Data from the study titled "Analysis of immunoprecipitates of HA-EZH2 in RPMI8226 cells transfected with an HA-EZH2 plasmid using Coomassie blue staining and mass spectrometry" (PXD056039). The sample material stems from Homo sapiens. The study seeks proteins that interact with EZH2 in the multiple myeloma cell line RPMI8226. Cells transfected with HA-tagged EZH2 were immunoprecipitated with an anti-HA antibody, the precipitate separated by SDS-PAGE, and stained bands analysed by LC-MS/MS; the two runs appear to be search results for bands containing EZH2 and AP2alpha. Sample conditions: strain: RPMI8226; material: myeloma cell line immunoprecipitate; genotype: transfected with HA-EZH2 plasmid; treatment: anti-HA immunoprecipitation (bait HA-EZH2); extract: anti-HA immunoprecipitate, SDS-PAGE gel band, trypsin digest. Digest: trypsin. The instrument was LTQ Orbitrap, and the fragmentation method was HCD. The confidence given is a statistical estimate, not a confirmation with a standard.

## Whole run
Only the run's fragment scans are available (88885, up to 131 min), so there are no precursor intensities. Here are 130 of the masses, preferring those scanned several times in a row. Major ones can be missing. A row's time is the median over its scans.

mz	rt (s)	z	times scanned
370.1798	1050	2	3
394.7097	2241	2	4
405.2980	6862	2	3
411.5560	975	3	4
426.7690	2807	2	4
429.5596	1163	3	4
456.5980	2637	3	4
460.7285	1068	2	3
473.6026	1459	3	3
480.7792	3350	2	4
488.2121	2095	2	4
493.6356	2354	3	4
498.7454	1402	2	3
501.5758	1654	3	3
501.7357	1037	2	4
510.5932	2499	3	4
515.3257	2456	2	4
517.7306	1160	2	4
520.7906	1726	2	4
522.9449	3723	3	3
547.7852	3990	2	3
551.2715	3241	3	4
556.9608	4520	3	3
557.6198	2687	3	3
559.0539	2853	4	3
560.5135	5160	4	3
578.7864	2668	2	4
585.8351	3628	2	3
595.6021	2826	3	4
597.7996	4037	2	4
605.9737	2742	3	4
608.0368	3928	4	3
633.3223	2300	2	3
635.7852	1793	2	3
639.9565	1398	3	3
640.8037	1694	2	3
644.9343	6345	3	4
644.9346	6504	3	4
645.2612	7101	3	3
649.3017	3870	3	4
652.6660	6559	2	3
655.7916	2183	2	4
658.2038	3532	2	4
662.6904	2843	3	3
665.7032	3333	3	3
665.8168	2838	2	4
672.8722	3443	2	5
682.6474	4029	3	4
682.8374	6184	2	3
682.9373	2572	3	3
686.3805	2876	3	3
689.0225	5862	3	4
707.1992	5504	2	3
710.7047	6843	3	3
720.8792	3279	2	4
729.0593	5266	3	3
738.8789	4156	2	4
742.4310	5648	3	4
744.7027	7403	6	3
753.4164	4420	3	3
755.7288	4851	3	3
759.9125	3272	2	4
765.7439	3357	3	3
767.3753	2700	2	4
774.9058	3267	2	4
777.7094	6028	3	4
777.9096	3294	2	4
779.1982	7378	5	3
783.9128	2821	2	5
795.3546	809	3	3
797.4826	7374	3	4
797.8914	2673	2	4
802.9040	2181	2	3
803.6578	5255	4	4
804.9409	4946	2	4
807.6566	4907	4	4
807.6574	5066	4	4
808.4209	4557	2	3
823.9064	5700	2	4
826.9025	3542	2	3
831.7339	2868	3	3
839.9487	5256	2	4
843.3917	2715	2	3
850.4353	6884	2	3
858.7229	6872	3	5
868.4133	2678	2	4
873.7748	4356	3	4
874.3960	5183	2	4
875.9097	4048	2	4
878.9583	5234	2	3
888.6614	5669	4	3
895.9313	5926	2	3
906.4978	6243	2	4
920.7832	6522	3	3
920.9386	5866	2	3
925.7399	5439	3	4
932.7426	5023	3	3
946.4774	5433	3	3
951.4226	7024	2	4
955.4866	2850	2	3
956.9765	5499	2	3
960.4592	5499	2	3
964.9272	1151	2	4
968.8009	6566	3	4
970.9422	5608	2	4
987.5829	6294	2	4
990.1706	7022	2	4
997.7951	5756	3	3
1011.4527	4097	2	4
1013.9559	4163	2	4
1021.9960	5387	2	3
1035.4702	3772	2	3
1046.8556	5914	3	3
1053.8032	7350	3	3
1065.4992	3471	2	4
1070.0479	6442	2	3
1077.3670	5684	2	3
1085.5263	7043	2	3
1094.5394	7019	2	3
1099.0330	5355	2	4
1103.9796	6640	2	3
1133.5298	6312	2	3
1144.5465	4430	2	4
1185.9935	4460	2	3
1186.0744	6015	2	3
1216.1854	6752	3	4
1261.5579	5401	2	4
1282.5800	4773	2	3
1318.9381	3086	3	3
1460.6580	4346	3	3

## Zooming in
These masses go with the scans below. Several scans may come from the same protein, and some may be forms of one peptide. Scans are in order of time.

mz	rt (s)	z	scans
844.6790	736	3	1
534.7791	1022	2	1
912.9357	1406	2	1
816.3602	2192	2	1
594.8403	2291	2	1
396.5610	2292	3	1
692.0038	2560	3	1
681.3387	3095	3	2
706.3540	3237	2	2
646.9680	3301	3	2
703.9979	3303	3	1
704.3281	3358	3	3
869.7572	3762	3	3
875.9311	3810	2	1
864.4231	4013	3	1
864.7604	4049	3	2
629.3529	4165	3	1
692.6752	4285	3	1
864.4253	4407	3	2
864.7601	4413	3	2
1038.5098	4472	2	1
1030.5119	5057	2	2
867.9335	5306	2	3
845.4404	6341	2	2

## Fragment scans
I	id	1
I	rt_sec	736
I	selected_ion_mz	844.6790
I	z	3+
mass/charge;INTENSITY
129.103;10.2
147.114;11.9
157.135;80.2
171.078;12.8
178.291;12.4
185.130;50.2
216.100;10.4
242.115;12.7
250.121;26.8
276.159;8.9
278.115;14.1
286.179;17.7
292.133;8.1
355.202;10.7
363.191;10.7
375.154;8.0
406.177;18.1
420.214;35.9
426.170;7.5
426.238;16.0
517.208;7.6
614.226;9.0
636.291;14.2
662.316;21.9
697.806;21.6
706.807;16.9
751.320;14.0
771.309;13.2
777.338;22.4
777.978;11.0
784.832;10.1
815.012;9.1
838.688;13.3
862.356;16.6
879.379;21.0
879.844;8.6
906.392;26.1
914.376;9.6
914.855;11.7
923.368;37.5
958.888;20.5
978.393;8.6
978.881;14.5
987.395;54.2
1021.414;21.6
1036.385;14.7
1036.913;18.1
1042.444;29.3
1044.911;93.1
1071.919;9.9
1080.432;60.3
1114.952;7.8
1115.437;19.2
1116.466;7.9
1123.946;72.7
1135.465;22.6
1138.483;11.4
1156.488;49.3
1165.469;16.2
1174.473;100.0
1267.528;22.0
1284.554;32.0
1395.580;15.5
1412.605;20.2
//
Leading candidate: ALTSADGASEEQSQNDEDNQGSEK plus a sodium ion in place of a proton (+21.982 Da), site not determined (prob. 90%)
Ion assignments:
129.103  y(1)-H2O
147.114  y(1)
157.135  a(2)
185.130  b(2)
216.100  int(QS)
276.159  y(2)
286.179  b(3)
355.202  b(4)-H2O
363.191  y(3)
375.154  int(TSAD)
420.214  y(4)
426.238  b(5)-H2O
662.316  y(6)
777.338  y(7)
838.688  precursor-H2O+++
879.844  y(15)++
906.392  y(8)
914.376  y(16)-H2O++
914.855  y(16)-NH3++
923.368  y(16)++
958.888  y(17)++
978.393  y(18)-H2O++
978.881  y(18)-NH3++
987.395  y(18)++
1021.414  y(9)
1036.385  y(19)-NH3++
1044.911  y(19)++
1071.919  y(20)-NH3++
1080.432  y(20)++
1114.952  y(21)-H2O++
1115.437  y(21)-NH3++
1123.946  y(21)++
1135.465  y(10)
1165.469  b(12)-NH3
1174.473  y(22)++

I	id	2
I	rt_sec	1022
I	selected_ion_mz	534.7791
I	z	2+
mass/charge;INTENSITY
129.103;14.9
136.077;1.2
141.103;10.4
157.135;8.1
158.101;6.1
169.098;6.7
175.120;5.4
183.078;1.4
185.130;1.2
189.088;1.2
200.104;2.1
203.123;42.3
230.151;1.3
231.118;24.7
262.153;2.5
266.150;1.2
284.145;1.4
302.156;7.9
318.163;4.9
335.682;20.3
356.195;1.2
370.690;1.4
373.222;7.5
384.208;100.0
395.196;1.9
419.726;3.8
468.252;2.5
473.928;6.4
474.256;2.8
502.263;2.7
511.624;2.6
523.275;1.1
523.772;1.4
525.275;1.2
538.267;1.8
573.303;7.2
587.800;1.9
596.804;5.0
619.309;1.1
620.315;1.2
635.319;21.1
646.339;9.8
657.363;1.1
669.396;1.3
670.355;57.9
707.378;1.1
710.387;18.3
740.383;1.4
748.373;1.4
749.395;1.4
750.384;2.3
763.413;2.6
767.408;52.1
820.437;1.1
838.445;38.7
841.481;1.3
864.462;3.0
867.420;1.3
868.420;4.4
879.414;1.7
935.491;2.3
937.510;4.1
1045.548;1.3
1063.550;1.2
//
Leading candidate: MVAPPAEPTR (prob. 99%)
Ion assignments:
141.103  int(AP-CO)
169.098  int(AP)
175.120  y(1)
203.123  a(2)
231.118  b(2)
266.150  int(APP)
284.145  b(3)-H2O
302.156  b(3)
335.682  y(6)++
356.195  y(3)-NH3
373.222  y(3)
384.208  y(7)++
395.196  int(PPAE)
419.726  y(8)++
502.263  y(4)
573.303  y(5)
670.355  y(6)
749.395  y(7)-H2O
750.384  y(7)-NH3
767.408  y(7)
820.437  y(8)-H2O
838.445  y(8)
937.510  y(9)

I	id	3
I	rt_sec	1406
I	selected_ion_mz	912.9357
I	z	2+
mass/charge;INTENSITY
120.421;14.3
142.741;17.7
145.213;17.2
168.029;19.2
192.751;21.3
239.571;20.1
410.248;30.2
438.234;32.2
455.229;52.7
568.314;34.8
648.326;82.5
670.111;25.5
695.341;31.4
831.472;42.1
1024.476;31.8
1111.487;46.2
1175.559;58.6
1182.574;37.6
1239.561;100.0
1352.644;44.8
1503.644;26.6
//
Leading candidate: GTGSGLIGASGATM(+15.99)PTDTSK (prob. 90%)
Ion assignments:
455.229  b(6)-H2O
568.314  b(7)-H2O
648.326  y(6)
1024.476  y(10)
1111.487  y(11)
1175.559  y(13)-CH4SO
1239.561  y(13)
1352.644  y(14)

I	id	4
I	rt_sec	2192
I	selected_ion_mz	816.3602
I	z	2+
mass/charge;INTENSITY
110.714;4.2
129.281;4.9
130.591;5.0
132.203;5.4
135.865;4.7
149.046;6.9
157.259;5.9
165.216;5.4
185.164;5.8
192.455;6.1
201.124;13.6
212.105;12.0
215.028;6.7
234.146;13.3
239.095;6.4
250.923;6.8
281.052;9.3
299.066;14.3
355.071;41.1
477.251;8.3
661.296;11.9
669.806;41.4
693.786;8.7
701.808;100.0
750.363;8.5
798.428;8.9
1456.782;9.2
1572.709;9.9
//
Leading candidate: not identified

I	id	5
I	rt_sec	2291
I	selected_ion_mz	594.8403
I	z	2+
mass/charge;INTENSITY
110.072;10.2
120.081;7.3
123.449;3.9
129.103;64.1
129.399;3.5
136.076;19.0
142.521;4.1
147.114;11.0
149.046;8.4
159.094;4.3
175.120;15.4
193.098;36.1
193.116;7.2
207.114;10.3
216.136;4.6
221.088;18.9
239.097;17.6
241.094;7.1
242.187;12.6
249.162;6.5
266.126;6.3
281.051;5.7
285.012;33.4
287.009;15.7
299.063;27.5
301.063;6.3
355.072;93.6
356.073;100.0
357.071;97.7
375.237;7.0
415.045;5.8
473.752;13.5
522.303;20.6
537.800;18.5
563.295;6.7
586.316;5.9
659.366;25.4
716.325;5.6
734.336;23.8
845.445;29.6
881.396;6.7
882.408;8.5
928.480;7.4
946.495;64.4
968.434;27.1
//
Leading candidate: IKTWHFSIR via the M+1 peak (prob. 99%)
Ion assignments:
110.072  immonium H
120.081  immonium F
159.094  immonium W
175.120  y(1)
242.187  b(2)
375.237  y(3)
473.752  y(7)++
522.303  y(4)
537.800  y(8)++
659.366  y(5)
845.445  y(6)
928.480  y(7)-H2O
946.495  y(7)

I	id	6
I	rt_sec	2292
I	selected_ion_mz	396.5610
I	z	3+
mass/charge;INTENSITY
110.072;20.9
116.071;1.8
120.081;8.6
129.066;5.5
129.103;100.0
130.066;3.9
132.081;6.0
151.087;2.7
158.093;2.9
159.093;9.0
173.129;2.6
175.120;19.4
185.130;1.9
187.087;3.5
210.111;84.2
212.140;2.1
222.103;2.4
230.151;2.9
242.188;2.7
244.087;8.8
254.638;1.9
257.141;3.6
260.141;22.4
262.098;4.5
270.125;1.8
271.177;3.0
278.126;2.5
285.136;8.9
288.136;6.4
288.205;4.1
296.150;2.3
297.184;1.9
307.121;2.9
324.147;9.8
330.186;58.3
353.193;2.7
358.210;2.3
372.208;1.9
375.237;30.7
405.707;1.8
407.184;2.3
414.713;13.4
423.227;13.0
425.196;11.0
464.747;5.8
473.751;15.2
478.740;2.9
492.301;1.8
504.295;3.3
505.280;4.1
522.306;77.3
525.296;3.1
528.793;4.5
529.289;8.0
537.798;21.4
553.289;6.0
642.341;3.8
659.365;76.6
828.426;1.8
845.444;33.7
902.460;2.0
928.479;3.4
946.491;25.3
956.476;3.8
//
Leading candidate: IKTWHFSIR (prob. 99%)
Ion assignments:
110.072  immonium H
120.081  immonium F
158.093  y(1)-NH3
159.093  immonium W
175.120  y(1)
212.140  int(KT-H2O)
230.151  int(KT)
242.188  b(2)
257.141  int(HF-CO)
260.141  int(TW-CO)
270.125  int(TW-H2O)
271.177  y(2)-NH3
285.136  int(HF)
288.136  int(TW)
288.205  y(2)
296.150  int(WH-CO)
324.147  int(WH)
330.186  y(5)++
358.210  y(3)-NH3
375.237  y(3)
407.184  int(TWH-H2O)
414.713  y(6)-NH3++
423.227  y(6)++
425.196  int(TWH)
464.747  y(7)-H2O++
473.751  y(7)++
504.295  y(4)-H2O
505.280  y(4)-NH3
522.306  y(4)
528.793  y(8)-H2O++
529.289  y(8)-NH3++
537.798  y(8)++
553.289  int(KTWH)
642.341  y(5)-NH3
659.365  y(5)
828.426  y(6)-NH3
845.444  y(6)
928.479  y(7)-H2O
946.491  y(7)

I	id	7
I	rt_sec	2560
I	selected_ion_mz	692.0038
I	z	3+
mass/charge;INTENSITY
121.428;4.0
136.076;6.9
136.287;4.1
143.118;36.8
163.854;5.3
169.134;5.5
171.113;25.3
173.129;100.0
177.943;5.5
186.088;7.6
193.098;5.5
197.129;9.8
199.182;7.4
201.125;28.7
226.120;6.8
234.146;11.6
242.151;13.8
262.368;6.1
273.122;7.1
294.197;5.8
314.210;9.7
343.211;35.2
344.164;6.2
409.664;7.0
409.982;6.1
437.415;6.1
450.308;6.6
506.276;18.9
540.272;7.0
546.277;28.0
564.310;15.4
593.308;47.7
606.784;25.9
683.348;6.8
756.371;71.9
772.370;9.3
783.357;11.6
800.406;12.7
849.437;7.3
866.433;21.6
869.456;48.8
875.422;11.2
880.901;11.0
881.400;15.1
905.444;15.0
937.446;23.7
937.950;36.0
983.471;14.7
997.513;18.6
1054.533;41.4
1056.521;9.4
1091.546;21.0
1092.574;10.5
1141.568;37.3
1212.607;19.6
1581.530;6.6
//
Leading candidate: SILAM(+15.99)HAQDPQM(+31.99)LDQLSK (prob. 35%)
Ion assignments:
173.129  a(2)
201.125  b(2)
234.146  y(2)
314.210  b(3)
546.277  y(9)++
866.433  y(7)
880.901  y(15)++
881.400  y(15)++ iso1
905.444  y(16)-CH4SO++
937.446  y(16)++
937.950  y(16)++ iso1
983.471  b(9)
1091.546  y(9)

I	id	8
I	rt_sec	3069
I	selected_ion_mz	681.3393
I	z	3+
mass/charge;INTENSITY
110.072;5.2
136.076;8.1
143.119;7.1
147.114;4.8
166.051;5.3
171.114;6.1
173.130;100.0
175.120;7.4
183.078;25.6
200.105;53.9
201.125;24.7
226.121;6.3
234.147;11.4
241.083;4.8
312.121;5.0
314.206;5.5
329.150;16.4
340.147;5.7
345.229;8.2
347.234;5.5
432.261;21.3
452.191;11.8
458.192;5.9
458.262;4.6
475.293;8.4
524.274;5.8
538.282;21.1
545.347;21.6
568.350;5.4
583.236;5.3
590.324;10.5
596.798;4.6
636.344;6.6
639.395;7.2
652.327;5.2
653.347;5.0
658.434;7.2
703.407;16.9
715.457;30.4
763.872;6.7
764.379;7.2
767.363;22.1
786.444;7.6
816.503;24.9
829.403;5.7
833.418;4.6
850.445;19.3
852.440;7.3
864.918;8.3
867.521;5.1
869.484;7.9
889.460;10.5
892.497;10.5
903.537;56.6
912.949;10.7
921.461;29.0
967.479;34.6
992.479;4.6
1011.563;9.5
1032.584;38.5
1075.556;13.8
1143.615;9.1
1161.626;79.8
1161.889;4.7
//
Leading candidate: SILAMHAQDPQM(+15.99)LDQLSK (prob. 99%)
Ion assignments:
110.072  immonium H
147.114  y(1)
173.130  a(2)
201.125  b(2)
234.147  y(2)
314.206  b(3)
340.147  int(AMH)
347.234  y(3)
452.191  int(HAQD)
458.262  y(4)-NH3
475.293  y(4)
538.282  y(9)++
590.324  y(5)
596.798  b(11)++
653.347  b(6)
703.407  y(6)
763.872  y(13)++
764.379  y(13)++ iso1
786.444  y(7)-CH4SO
829.403  y(14)++
833.418  y(7)-NH3
850.445  y(7)
852.440  b(8)
864.918  y(15)++
889.460  y(16)-CH4SO++
912.949  y(16)-NH3++
921.461  y(16)++
967.479  b(9)
1011.563  y(9)-CH4SO
1075.556  y(9)
Probably mixed in: AQEESTGLLSGLR, 2+, precursor 680.86. Ions: y(1) 175.120, b(2) 200.105, b(3) 329.150, y(3) 345.229, y(4) 432.261, b(4) 458.192, y(5) 545.347, y(6) 658.434, y(7) 715.457, y(8) 816.503, y(9) 903.537, y(10) 1032.584, y(11) 1161.626

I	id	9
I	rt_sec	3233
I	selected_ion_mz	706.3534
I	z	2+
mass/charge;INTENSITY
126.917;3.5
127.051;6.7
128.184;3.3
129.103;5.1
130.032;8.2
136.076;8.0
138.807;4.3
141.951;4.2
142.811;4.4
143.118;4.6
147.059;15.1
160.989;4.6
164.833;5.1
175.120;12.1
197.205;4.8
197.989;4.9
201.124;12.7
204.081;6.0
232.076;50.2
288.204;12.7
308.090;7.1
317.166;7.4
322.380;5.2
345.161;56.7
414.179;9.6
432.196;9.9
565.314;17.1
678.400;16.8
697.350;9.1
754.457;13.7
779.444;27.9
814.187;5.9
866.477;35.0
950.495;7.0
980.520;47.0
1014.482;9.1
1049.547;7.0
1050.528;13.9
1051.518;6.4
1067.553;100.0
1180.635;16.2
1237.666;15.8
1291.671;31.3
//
Leading candidate: C(+71.04)GLSNSTLNYLR (prob. 90%)
Ion assignments:
136.076  immonium Y
147.059  a(1)
175.120  y(1)
201.124  int(LS)
204.081  a(2)
232.076  b(2)
288.204  y(2)
317.166  a(3)
345.161  b(3)
414.179  b(4)-H2O
432.196  b(4)
565.314  y(4)
678.400  y(5)
697.350  precursor-H2O++
779.444  y(6)
866.477  y(7)
980.520  y(8)
1049.547  y(9)-H2O
1050.528  y(9)-NH3
1067.553  y(9)
1180.635  y(10)
1237.666  y(11)

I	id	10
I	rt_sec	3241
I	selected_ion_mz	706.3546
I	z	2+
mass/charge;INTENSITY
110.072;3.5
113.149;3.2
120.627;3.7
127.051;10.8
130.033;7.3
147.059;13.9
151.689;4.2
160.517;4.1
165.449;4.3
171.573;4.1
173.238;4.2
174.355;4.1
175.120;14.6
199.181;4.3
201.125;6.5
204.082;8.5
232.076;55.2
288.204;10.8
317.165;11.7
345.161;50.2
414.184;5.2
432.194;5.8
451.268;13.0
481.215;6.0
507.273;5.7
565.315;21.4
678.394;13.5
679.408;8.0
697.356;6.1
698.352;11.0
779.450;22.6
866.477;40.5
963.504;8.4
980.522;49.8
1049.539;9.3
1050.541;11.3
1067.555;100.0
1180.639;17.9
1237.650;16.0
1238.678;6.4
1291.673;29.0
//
Same precursor as scan 9 and at about the same time. Shared peaks include that scan's y(4), y(5), y(6), y(7), y(8), y(9), y(10) and y(11).
Leading candidate: C(+71.04)GLSNSTLNYLR (prob. 90%)
Ion assignments:
147.059  a(1)
175.120  y(1)
201.125  int(LS)
204.082  a(2)
232.076  b(2)
288.204  y(2)
317.165  a(3)
345.161  b(3)
414.184  b(4)-H2O
432.194  b(4)
451.268  y(3)
565.315  y(4)
678.394  y(5)
697.356  precursor-H2O++
779.450  y(6)
866.477  y(7)
980.522  y(8)
1049.539  y(9)-H2O
1050.541  y(9)-H2O iso1
1067.555  y(9)
1180.639  y(10)
1237.650  y(11)

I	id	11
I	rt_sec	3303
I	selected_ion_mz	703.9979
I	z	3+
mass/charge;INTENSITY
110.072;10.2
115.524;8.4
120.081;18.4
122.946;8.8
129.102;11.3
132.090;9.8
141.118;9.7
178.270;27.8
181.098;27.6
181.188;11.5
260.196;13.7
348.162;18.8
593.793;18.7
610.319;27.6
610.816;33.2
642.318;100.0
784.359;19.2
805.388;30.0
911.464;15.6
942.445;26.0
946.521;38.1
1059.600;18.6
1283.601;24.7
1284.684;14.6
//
Leading candidate: EPPNGNAFPPFHPGTM(+15.99)LDR (prob. 60%)
Ion assignments:
110.072  immonium H
120.081  immonium F
593.793  y(10)++
610.319  y(11)-CH4SO++
610.816  y(11)-CH4SO++ iso1
642.318  y(11)++
805.388  y(7)
942.445  y(8)
1283.601  y(11)

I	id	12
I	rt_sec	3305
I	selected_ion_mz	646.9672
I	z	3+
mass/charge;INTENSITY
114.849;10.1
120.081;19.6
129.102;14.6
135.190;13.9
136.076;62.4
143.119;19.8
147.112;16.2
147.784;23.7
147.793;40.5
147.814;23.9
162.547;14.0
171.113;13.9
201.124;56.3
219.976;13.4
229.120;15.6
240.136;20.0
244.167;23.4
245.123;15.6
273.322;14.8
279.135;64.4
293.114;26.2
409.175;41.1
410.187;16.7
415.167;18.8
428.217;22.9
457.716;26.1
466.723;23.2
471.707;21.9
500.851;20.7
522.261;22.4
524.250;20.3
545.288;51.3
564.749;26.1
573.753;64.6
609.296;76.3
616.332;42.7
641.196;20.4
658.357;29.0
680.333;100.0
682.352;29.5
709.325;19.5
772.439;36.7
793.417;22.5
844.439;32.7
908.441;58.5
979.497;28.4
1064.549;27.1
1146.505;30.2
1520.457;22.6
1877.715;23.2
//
Leading candidate: EKEHYC(+57.02)LADLASLM(+15.99)DK (prob. 99%)
Ion assignments:
129.102  y(1)-H2O
136.076  immonium Y
147.112  y(1)
201.124  int(SL)
229.120  int(DL)
240.136  b(2)-H2O
409.175  y(3)
415.167  b(6)-H2O++
471.707  b(7)-H2O++
522.261  y(4)
524.250  b(4)
564.749  b(9)-H2O++
573.753  b(9)++
609.296  y(5)
616.332  y(6)-CH4SO
680.333  y(6)
709.325  b(12)++
793.417  y(7)
908.441  y(8)
979.497  y(9)
1146.505  b(9)

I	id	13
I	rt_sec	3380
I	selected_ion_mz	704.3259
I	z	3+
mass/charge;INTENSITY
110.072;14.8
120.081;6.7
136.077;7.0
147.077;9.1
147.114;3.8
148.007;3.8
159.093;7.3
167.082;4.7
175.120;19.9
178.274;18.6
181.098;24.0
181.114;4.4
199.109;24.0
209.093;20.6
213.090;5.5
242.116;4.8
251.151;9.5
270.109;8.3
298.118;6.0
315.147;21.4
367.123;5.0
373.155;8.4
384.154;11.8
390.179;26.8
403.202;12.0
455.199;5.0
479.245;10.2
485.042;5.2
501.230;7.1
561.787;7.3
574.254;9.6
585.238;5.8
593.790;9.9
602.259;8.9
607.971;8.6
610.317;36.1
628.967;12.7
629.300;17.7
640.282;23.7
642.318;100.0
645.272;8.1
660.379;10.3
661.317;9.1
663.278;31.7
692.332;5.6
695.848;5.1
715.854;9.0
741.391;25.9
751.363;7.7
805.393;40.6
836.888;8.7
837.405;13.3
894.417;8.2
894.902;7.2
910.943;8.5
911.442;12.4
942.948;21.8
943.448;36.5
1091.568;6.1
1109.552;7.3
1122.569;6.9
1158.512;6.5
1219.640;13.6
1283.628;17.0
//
Leading candidate: EPPNGN(+0.98)AFPPFHPGTM(+15.99)LDR (prob. 50%); or EPPN(+0.98)GNAFPPFHPGTM(+15.99)LDR (prob. 25%); or EPPNGN(+0.98)AFPPFHP(+15.99)GTMLDR (prob. 20%)
Same sequence; the site is what is uncertain.
Ion assignments, taking the likeliest candidate:
110.072  immonium H
120.081  immonium F
175.120  y(1)
199.109  a(2)
209.093  b(2)-H2O
384.154  int(PNGN(+0.98))
403.202  y(7)++
479.245  int(PPFH)
593.790  y(10)++
602.259  int(PNGN(+0.98)AF)
610.317  y(11)-CH4SO++
628.967  y(17)+++
629.300  y(17)+++ iso1
642.318  y(11)++
661.317  y(18)+++
663.278  b(7)-H2O
715.854  y(12)++
741.391  y(7)-CH4SO
751.363  y(13)++
805.393  y(7)
837.405  y(15)++
894.417  y(16)++
910.943  y(17)-CH4SO++
911.442  y(17)-CH4SO++ iso1
942.948  y(17)++
943.448  y(17)++ iso1
1122.569  y(10)-CH4SO
1283.628  y(11)

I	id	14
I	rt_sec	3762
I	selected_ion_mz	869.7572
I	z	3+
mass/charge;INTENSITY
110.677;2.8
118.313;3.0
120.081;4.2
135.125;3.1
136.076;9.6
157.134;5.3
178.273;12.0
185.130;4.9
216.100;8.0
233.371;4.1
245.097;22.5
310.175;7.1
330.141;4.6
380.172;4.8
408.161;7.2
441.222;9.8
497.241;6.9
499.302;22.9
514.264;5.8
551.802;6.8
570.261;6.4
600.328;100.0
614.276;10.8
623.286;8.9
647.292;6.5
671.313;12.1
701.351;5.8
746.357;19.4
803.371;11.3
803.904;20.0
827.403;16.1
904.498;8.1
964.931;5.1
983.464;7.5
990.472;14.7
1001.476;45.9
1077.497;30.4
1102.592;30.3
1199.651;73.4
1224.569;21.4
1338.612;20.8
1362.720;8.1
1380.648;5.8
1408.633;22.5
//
Leading candidate: M(+15.99)LDRDVGPTPM(+15.99)YPPTYLEPGIGR (prob. 90%)
Ion assignments:
136.076  immonium Y
245.097  int(PM(+15.99))
408.161  int(PM(+15.99)Y)
499.302  y(5)
551.802  y(10)++
600.328  y(11)++
614.276  b(11)-H2O++
623.286  b(11)++
647.292  b(5)
701.351  int(PPTYLE)
746.357  b(6)
803.371  b(7)
803.904  y(14)++
904.498  y(8)
983.464  b(9)-H2O
990.472  b(17)++
1001.476  b(9)
1102.592  y(10)
1199.651  y(11)
1362.720  y(12)
1408.633  b(12)

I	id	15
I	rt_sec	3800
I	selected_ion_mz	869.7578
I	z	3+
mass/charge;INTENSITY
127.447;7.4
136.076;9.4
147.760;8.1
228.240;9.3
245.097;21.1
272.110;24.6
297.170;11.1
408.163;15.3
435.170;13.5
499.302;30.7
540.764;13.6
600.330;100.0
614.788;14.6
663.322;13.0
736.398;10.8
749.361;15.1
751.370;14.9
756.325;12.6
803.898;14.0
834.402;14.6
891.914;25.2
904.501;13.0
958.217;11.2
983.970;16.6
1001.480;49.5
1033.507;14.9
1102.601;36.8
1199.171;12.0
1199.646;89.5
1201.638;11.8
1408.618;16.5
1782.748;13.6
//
Same precursor as scan 14. The peaks in common include scan 14's b(9), b(12), y(5), y(8), y(10), y(11), y(11)++ and y(14)++.
Leading candidate: M(+15.99)LDRDVGPTPM(+15.99)YPPTYLEPGIGR (prob. 60%)
Ion assignments:
136.076  immonium Y
245.097  int(PM(+15.99))
408.163  int(PM(+15.99)Y)
499.302  y(5)
540.764  b(10)-H2O++
600.330  y(11)++
803.898  y(14)++
904.501  y(8)
1001.480  b(9)
1102.601  y(10)
1199.646  y(11)
1408.618  b(12)

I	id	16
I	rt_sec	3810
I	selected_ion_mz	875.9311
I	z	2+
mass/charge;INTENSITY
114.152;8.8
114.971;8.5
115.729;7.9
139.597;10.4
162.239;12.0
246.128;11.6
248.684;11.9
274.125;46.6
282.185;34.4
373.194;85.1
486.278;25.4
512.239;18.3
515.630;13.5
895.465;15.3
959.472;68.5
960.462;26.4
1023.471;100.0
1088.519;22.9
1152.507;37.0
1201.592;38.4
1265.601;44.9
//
Leading candidate: LC(+57.02)VILEPM(+15.99)QELM(+15.99)SR (prob. 90%)
Ion assignments:
246.128  a(2)
274.125  b(2)
373.194  b(3)
486.278  b(4)
512.239  y(8)++
959.472  y(8)-CH4SO
1023.471  y(8)
1088.519  y(9)-CH4SO
1152.507  y(9)
1265.601  y(10)

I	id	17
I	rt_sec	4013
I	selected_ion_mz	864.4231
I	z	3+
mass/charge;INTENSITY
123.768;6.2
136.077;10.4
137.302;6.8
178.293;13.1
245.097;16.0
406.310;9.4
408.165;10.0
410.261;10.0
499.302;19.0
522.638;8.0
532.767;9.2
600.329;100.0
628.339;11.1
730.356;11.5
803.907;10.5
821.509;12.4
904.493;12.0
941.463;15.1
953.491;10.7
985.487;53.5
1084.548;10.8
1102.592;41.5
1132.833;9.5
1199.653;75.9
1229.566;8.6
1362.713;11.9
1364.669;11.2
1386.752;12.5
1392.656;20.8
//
Against scan 14, the neutral mass is about 16.00 Da lighter. Recurring here: scan 14's y(5), y(8), y(10), y(11), y(11)++, y(12) and y(14)++. Moved by the same mass: that scan's b(6) to 730.356, b(9) to 985.487, b(12) to 1392.656.
Leading candidate: MLDRDVGPTPM(+15.99)YPPTYLEPGIGR (prob. 90%)
Ion assignments:
136.077  immonium Y
245.097  int(PM(+15.99))
499.302  y(5)
532.767  b(10)-H2O++
600.329  y(11)++
628.339  y(6)
730.356  b(6)
803.907  y(14)++
904.493  y(8)
985.487  b(9)
1102.592  y(10)
1199.653  y(11)
1229.566  b(11)
1362.713  y(12)
1392.656  b(12)

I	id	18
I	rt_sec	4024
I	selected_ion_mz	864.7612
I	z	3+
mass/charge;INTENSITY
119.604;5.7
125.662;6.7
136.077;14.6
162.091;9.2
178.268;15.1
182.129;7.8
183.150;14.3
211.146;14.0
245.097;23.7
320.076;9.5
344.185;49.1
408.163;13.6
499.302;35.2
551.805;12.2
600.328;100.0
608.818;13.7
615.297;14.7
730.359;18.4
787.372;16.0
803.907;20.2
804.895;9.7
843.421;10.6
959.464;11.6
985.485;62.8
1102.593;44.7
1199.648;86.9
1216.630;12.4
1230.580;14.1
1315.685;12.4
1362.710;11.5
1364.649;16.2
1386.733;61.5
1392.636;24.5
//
Leading candidate: MLDRDVGPTPM(+15.99)YPPTYLEPGIGR via the M+1 peak (prob. 90%)
Ion assignments:
136.077  immonium Y
245.097  int(PM(+15.99))
408.163  int(PM(+15.99)Y)
499.302  y(5)
551.805  y(10)++
600.328  y(11)++
615.297  b(11)++
730.359  b(6)
787.372  b(7)
803.907  y(14)++
985.485  b(9)
1102.593  y(10)
1199.648  y(11)
1362.710  y(12)
1364.649  a(12)
1392.636  b(12)

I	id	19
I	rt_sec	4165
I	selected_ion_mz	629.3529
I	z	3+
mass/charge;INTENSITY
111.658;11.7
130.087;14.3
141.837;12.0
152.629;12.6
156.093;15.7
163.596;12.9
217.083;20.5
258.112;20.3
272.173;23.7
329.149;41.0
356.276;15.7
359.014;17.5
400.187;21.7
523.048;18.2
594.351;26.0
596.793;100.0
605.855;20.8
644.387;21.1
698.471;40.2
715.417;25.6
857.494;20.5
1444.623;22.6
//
Leading candidate: no peptide assigned

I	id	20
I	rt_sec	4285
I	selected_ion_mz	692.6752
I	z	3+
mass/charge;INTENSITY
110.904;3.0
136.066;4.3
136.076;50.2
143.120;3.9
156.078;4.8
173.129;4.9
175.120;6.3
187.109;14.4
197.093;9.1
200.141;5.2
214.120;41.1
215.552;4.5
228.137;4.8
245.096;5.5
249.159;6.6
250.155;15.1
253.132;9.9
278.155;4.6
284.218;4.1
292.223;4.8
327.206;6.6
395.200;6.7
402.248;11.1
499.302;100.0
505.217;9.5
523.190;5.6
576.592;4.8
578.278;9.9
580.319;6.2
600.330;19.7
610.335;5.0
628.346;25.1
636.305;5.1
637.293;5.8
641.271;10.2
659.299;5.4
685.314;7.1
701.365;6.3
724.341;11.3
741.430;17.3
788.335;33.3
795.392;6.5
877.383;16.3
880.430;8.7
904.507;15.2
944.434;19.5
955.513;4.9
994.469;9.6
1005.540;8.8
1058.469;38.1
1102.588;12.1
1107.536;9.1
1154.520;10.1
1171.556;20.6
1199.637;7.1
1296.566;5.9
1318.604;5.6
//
Against scan 17, the neutral mass is about 515.24 Da lighter. The peaks in common include that scan's y(5), y(6), y(10), y(11) and y(11)++.
Leading candidate: DVGPTPM(+15.99)YPPTYLEPGIGR (prob. 90%)
Ion assignments:
136.076  immonium Y
175.120  y(1)
187.109  a(2)
197.093  b(2)-H2O
228.137  int(GIG)
245.096  int(PM(+15.99))
250.155  y(5)++
402.248  y(4)
499.302  y(5)
505.217  int(PM(+15.99)YP)
600.330  y(11)++
610.335  y(6)-H2O
628.346  y(6)
741.430  y(7)
795.392  y(14)-NH3++
877.383  b(8)
1005.540  y(9)
1102.588  y(10)
1154.520  b(11)-H2O
1199.637  y(11)

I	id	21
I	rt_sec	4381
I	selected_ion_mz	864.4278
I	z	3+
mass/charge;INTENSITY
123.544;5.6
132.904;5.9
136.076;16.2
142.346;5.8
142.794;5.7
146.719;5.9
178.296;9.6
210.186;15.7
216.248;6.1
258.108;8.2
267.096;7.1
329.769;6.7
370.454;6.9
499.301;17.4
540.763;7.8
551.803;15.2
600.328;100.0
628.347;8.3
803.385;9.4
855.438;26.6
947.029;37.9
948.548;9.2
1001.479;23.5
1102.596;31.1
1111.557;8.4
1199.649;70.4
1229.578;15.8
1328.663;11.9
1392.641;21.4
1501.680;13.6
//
Same precursor as scan 17, but 6 min later. A modification may sit on another residue here, which would move the fragments between the two sites. Shared peaks include scan 17's b(11), b(12), y(5), y(6), y(10), y(11) and y(11)++.
Leading candidate: M(+15.99)LDRDVGPTPMYPPTYLEPGIGR (prob. 90%)
Ion assignments:
136.076  immonium Y
499.301  y(5)
540.763  b(10)-H2O++
551.803  y(10)++
600.328  y(11)++
628.347  y(6)
803.385  b(7)
1001.479  b(9)
1102.596  y(10)
1199.649  y(11)
1229.578  b(11)
1392.641  b(12)

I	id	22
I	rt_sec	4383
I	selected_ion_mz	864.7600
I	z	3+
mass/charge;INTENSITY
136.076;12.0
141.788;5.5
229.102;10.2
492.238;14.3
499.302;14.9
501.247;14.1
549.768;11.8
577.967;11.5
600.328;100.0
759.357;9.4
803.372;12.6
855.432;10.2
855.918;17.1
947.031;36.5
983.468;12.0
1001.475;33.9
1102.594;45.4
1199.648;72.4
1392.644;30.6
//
Leading candidate: M(+15.99)LDRDVGPTPMYPPTYLEPGIGR via the M+1 peak (prob. 90%)
Ion assignments:
136.076  immonium Y
229.102  int(PM)
492.238  b(9)-H2O++
499.302  y(5)
501.247  b(9)++
549.768  b(10)++
600.328  y(11)++
803.372  b(7)
983.468  b(9)-H2O
1001.475  b(9)
1102.594  y(10)
1199.648  y(11)
1392.644  b(12)

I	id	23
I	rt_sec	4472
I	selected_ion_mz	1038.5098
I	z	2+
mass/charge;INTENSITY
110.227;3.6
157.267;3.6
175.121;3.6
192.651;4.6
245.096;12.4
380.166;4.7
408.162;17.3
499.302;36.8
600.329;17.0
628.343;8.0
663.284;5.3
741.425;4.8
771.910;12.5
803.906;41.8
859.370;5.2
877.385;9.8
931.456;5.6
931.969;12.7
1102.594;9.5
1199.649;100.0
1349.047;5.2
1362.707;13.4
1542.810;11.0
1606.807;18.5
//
Same neutral mass as scan 20, in a different charge state, but 3 min later. The peaks in common include that scan's b(8), y(1), y(5), y(6), y(7), y(10), y(11) and y(11)++.
Leading candidate: DVGPTPM(+15.99)YPPTYLEPGIGR (prob. 99%)
Ion assignments:
175.121  y(1)
245.096  int(PM(+15.99))
408.162  int(PM(+15.99)Y)
499.302  y(5)
600.329  y(11)++
628.343  y(6)
741.425  y(7)
771.910  y(14)-CH4SO++
803.906  y(14)++
859.370  b(8)-H2O
877.385  b(8)
931.456  y(17)++
1102.594  y(10)
1199.649  y(11)
1362.707  y(12)
1542.810  y(14)-CH4SO
1606.807  y(14)

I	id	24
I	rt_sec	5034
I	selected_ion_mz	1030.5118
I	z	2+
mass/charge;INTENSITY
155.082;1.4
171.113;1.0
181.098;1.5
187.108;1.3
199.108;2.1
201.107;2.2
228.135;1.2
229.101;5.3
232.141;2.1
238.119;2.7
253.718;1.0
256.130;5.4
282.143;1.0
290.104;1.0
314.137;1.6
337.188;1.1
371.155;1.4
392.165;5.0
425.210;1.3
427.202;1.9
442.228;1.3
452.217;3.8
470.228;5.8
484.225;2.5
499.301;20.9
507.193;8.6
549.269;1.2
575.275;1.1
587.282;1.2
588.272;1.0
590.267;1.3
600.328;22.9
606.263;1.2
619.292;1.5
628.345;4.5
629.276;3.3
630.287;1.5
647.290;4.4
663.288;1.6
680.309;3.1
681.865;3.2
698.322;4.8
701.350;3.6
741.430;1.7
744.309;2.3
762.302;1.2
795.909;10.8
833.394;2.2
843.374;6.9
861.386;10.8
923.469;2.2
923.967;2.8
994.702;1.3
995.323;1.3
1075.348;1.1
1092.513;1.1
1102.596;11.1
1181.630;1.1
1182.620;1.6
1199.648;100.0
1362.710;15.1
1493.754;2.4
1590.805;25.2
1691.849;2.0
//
Relative to scan 20, this peptide measures about 15.99 Da lighter. Shared peaks include that scan's y(5), y(6), y(7), y(10), y(11) and y(11)++. Shifted by that mass: that scan's b(8) to 861.386.
Leading candidate: DVGPTPMYPPTYLEPGIGR (prob. 99%)
Ion assignments:
155.082  int(GP)
171.113  int(GI)
181.098  int(PT-H2O)
187.108  a(2)
199.108  int(PT)
201.107  int(PM-CO)
228.135  int(GIG)
229.101  int(PM)
232.141  y(2)
238.119  int(GPT-H2O)
256.130  int(GPT)
392.165  int(PMY)
427.202  int(PTPM)
452.217  b(5)-H2O
470.228  b(5)
499.301  y(5)
549.269  b(6)-H2O
590.267  int(PTPMY)
600.328  y(11)++
628.345  y(6)
680.309  b(7)-H2O
681.865  y(12)++
698.322  b(7)
701.350  int(PPTYLE)
741.430  y(7)
795.909  y(14)++
833.394  a(8)
843.374  b(8)-H2O
861.386  b(8)
923.469  y(17)++
923.967  y(17)++ iso1
1102.596  y(10)
1181.630  y(11)-H2O
1182.620  y(11)-NH3
1199.648  y(11)
1362.710  y(12)
1493.754  y(13)
1590.805  y(14)
1691.849  y(15)

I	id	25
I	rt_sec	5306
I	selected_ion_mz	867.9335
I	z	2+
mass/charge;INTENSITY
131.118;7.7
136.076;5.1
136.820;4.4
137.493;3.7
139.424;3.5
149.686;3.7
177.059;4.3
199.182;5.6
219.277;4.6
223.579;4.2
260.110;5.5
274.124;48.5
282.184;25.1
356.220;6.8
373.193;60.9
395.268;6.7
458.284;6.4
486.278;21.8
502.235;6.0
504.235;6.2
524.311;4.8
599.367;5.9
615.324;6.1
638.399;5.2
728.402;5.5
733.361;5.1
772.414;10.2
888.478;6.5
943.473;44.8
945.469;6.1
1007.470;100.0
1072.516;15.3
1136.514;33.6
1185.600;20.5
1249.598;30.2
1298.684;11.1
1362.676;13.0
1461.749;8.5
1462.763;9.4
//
Leading candidate: LC(+57.02)VILEPM(+15.99)QELMSR (prob. 45%); or LC(+57.02)VILEPMQELM(+15.99)SR (prob. 40%)
Same sequence; the site is what is uncertain.
Ion assignments, taking the likeliest candidate:
260.110  int(C(+57.02)V)
274.124  b(2)
356.220  int(ILE)
373.193  b(3)
458.284  a(4)
486.278  b(4)
502.235  int(QELM)
504.235  y(8)++
599.367  b(5)
728.402  b(6)
943.473  y(8)-CH4SO
1007.470  y(8)
1072.516  y(9)-CH4SO
1136.514  y(9)
1185.600  y(10)-CH4SO
1249.598  y(10)
1298.684  y(11)-CH4SO
1362.676  y(11)
1461.749  y(12)
1462.763  y(12) iso1

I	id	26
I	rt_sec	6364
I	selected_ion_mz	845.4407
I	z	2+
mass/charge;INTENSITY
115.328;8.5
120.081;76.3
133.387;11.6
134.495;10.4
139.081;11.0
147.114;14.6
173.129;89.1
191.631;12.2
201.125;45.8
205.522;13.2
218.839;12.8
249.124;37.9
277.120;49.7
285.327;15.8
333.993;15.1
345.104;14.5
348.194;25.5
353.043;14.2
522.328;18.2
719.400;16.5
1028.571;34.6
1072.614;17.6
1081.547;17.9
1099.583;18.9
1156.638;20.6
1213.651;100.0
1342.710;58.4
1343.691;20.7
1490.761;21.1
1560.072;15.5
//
Leading candidate: SIFEGGATELYYVLK (prob. 99%)
Ion assignments:
120.081  immonium F
147.114  y(1)
173.129  a(2)
201.125  b(2)
249.124  int(FE-CO)
277.120  int(FE)
348.194  b(3)
522.328  y(4)
1028.571  y(8)
1156.638  y(10)
1213.651  y(11)
1342.710  y(12)

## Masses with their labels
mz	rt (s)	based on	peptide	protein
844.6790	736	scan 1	ALTSADGASEEQSQNDEDNQGSEK plus a sodium ion in place of a proton (+21.982 Da), site not determined	MRPS27
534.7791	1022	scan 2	MVAPPAEPTR	LDB1 (or a close relative)
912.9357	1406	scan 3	GTGSGLIGASGATM(+15.99)PTDTSK	CBX2
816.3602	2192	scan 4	unknown	-
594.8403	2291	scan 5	IKTWHFSIR via the M+1 peak	LDB1
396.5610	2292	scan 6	IKTWHFSIR	LDB1
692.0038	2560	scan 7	SILAM(+15.99)HAQDPQM(+31.99)LDQLSK (only a guess)	LDB1, if the peptide is right
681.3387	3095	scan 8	SILAMHAQDPQM(+15.99)LDQLSK	LDB1
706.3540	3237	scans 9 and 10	C(+71.04)GLSNSTLNYLR	LDB1
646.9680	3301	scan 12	EKEHYC(+57.02)LADLASLM(+15.99)DK	MRPS27
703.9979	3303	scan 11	EPPNGNAFPPFHPGTM(+15.99)LDR (uncertain)	LDB1, if the peptide is right
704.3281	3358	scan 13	EPPNGN(+0.98)AFPPFHPGTM(+15.99)LDR (site uncertain)	LDB1
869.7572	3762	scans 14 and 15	M(+15.99)LDRDVGPTPM(+15.99)YPPTYLEPGIGR	LDB1
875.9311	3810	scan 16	LC(+57.02)VILEPM(+15.99)QELM(+15.99)SR	LDB1 (or a close relative)
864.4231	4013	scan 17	MLDRDVGPTPM(+15.99)YPPTYLEPGIGR	LDB1
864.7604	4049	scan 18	MLDRDVGPTPM(+15.99)YPPTYLEPGIGR via the M+1 peak	LDB1
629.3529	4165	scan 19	unknown	-
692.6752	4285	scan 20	DVGPTPM(+15.99)YPPTYLEPGIGR	LDB1
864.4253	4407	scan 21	M(+15.99)LDRDVGPTPMYPPTYLEPGIGR	LDB1
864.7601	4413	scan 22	M(+15.99)LDRDVGPTPMYPPTYLEPGIGR via the M+1 peak	LDB1
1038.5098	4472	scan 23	DVGPTPM(+15.99)YPPTYLEPGIGR	LDB1
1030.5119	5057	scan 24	DVGPTPMYPPTYLEPGIGR	LDB1
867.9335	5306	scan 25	LC(+57.02)VILEPM(+15.99)QELMSR (site uncertain)	LDB1 (or a close relative)
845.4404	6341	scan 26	SIFEGGATELYYVLK	LDB1

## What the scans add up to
- Scans 1 and 12: 2 peptides of Small ribosomal subunit protein mS27 (MRPS27, Q92552). These scans cover residues 44-59 and 289-312 of its 414 residues.
- Scans 2, 5, 6, 8, 9, 10, 13, 14, 16, 17, 18, 20, 21, 22, 23, 24, 25 and 26: 9 peptides of LIM domain-binding protein 1 (LDB1, Q86U70). These scans cover residues 22-59, 130-144, 194-202, 211-228, 233-258 and 281-290 of its 411 residues. 2 of the peptides could also come from a close relative. Scans 7, 11 and 15 may belong here too.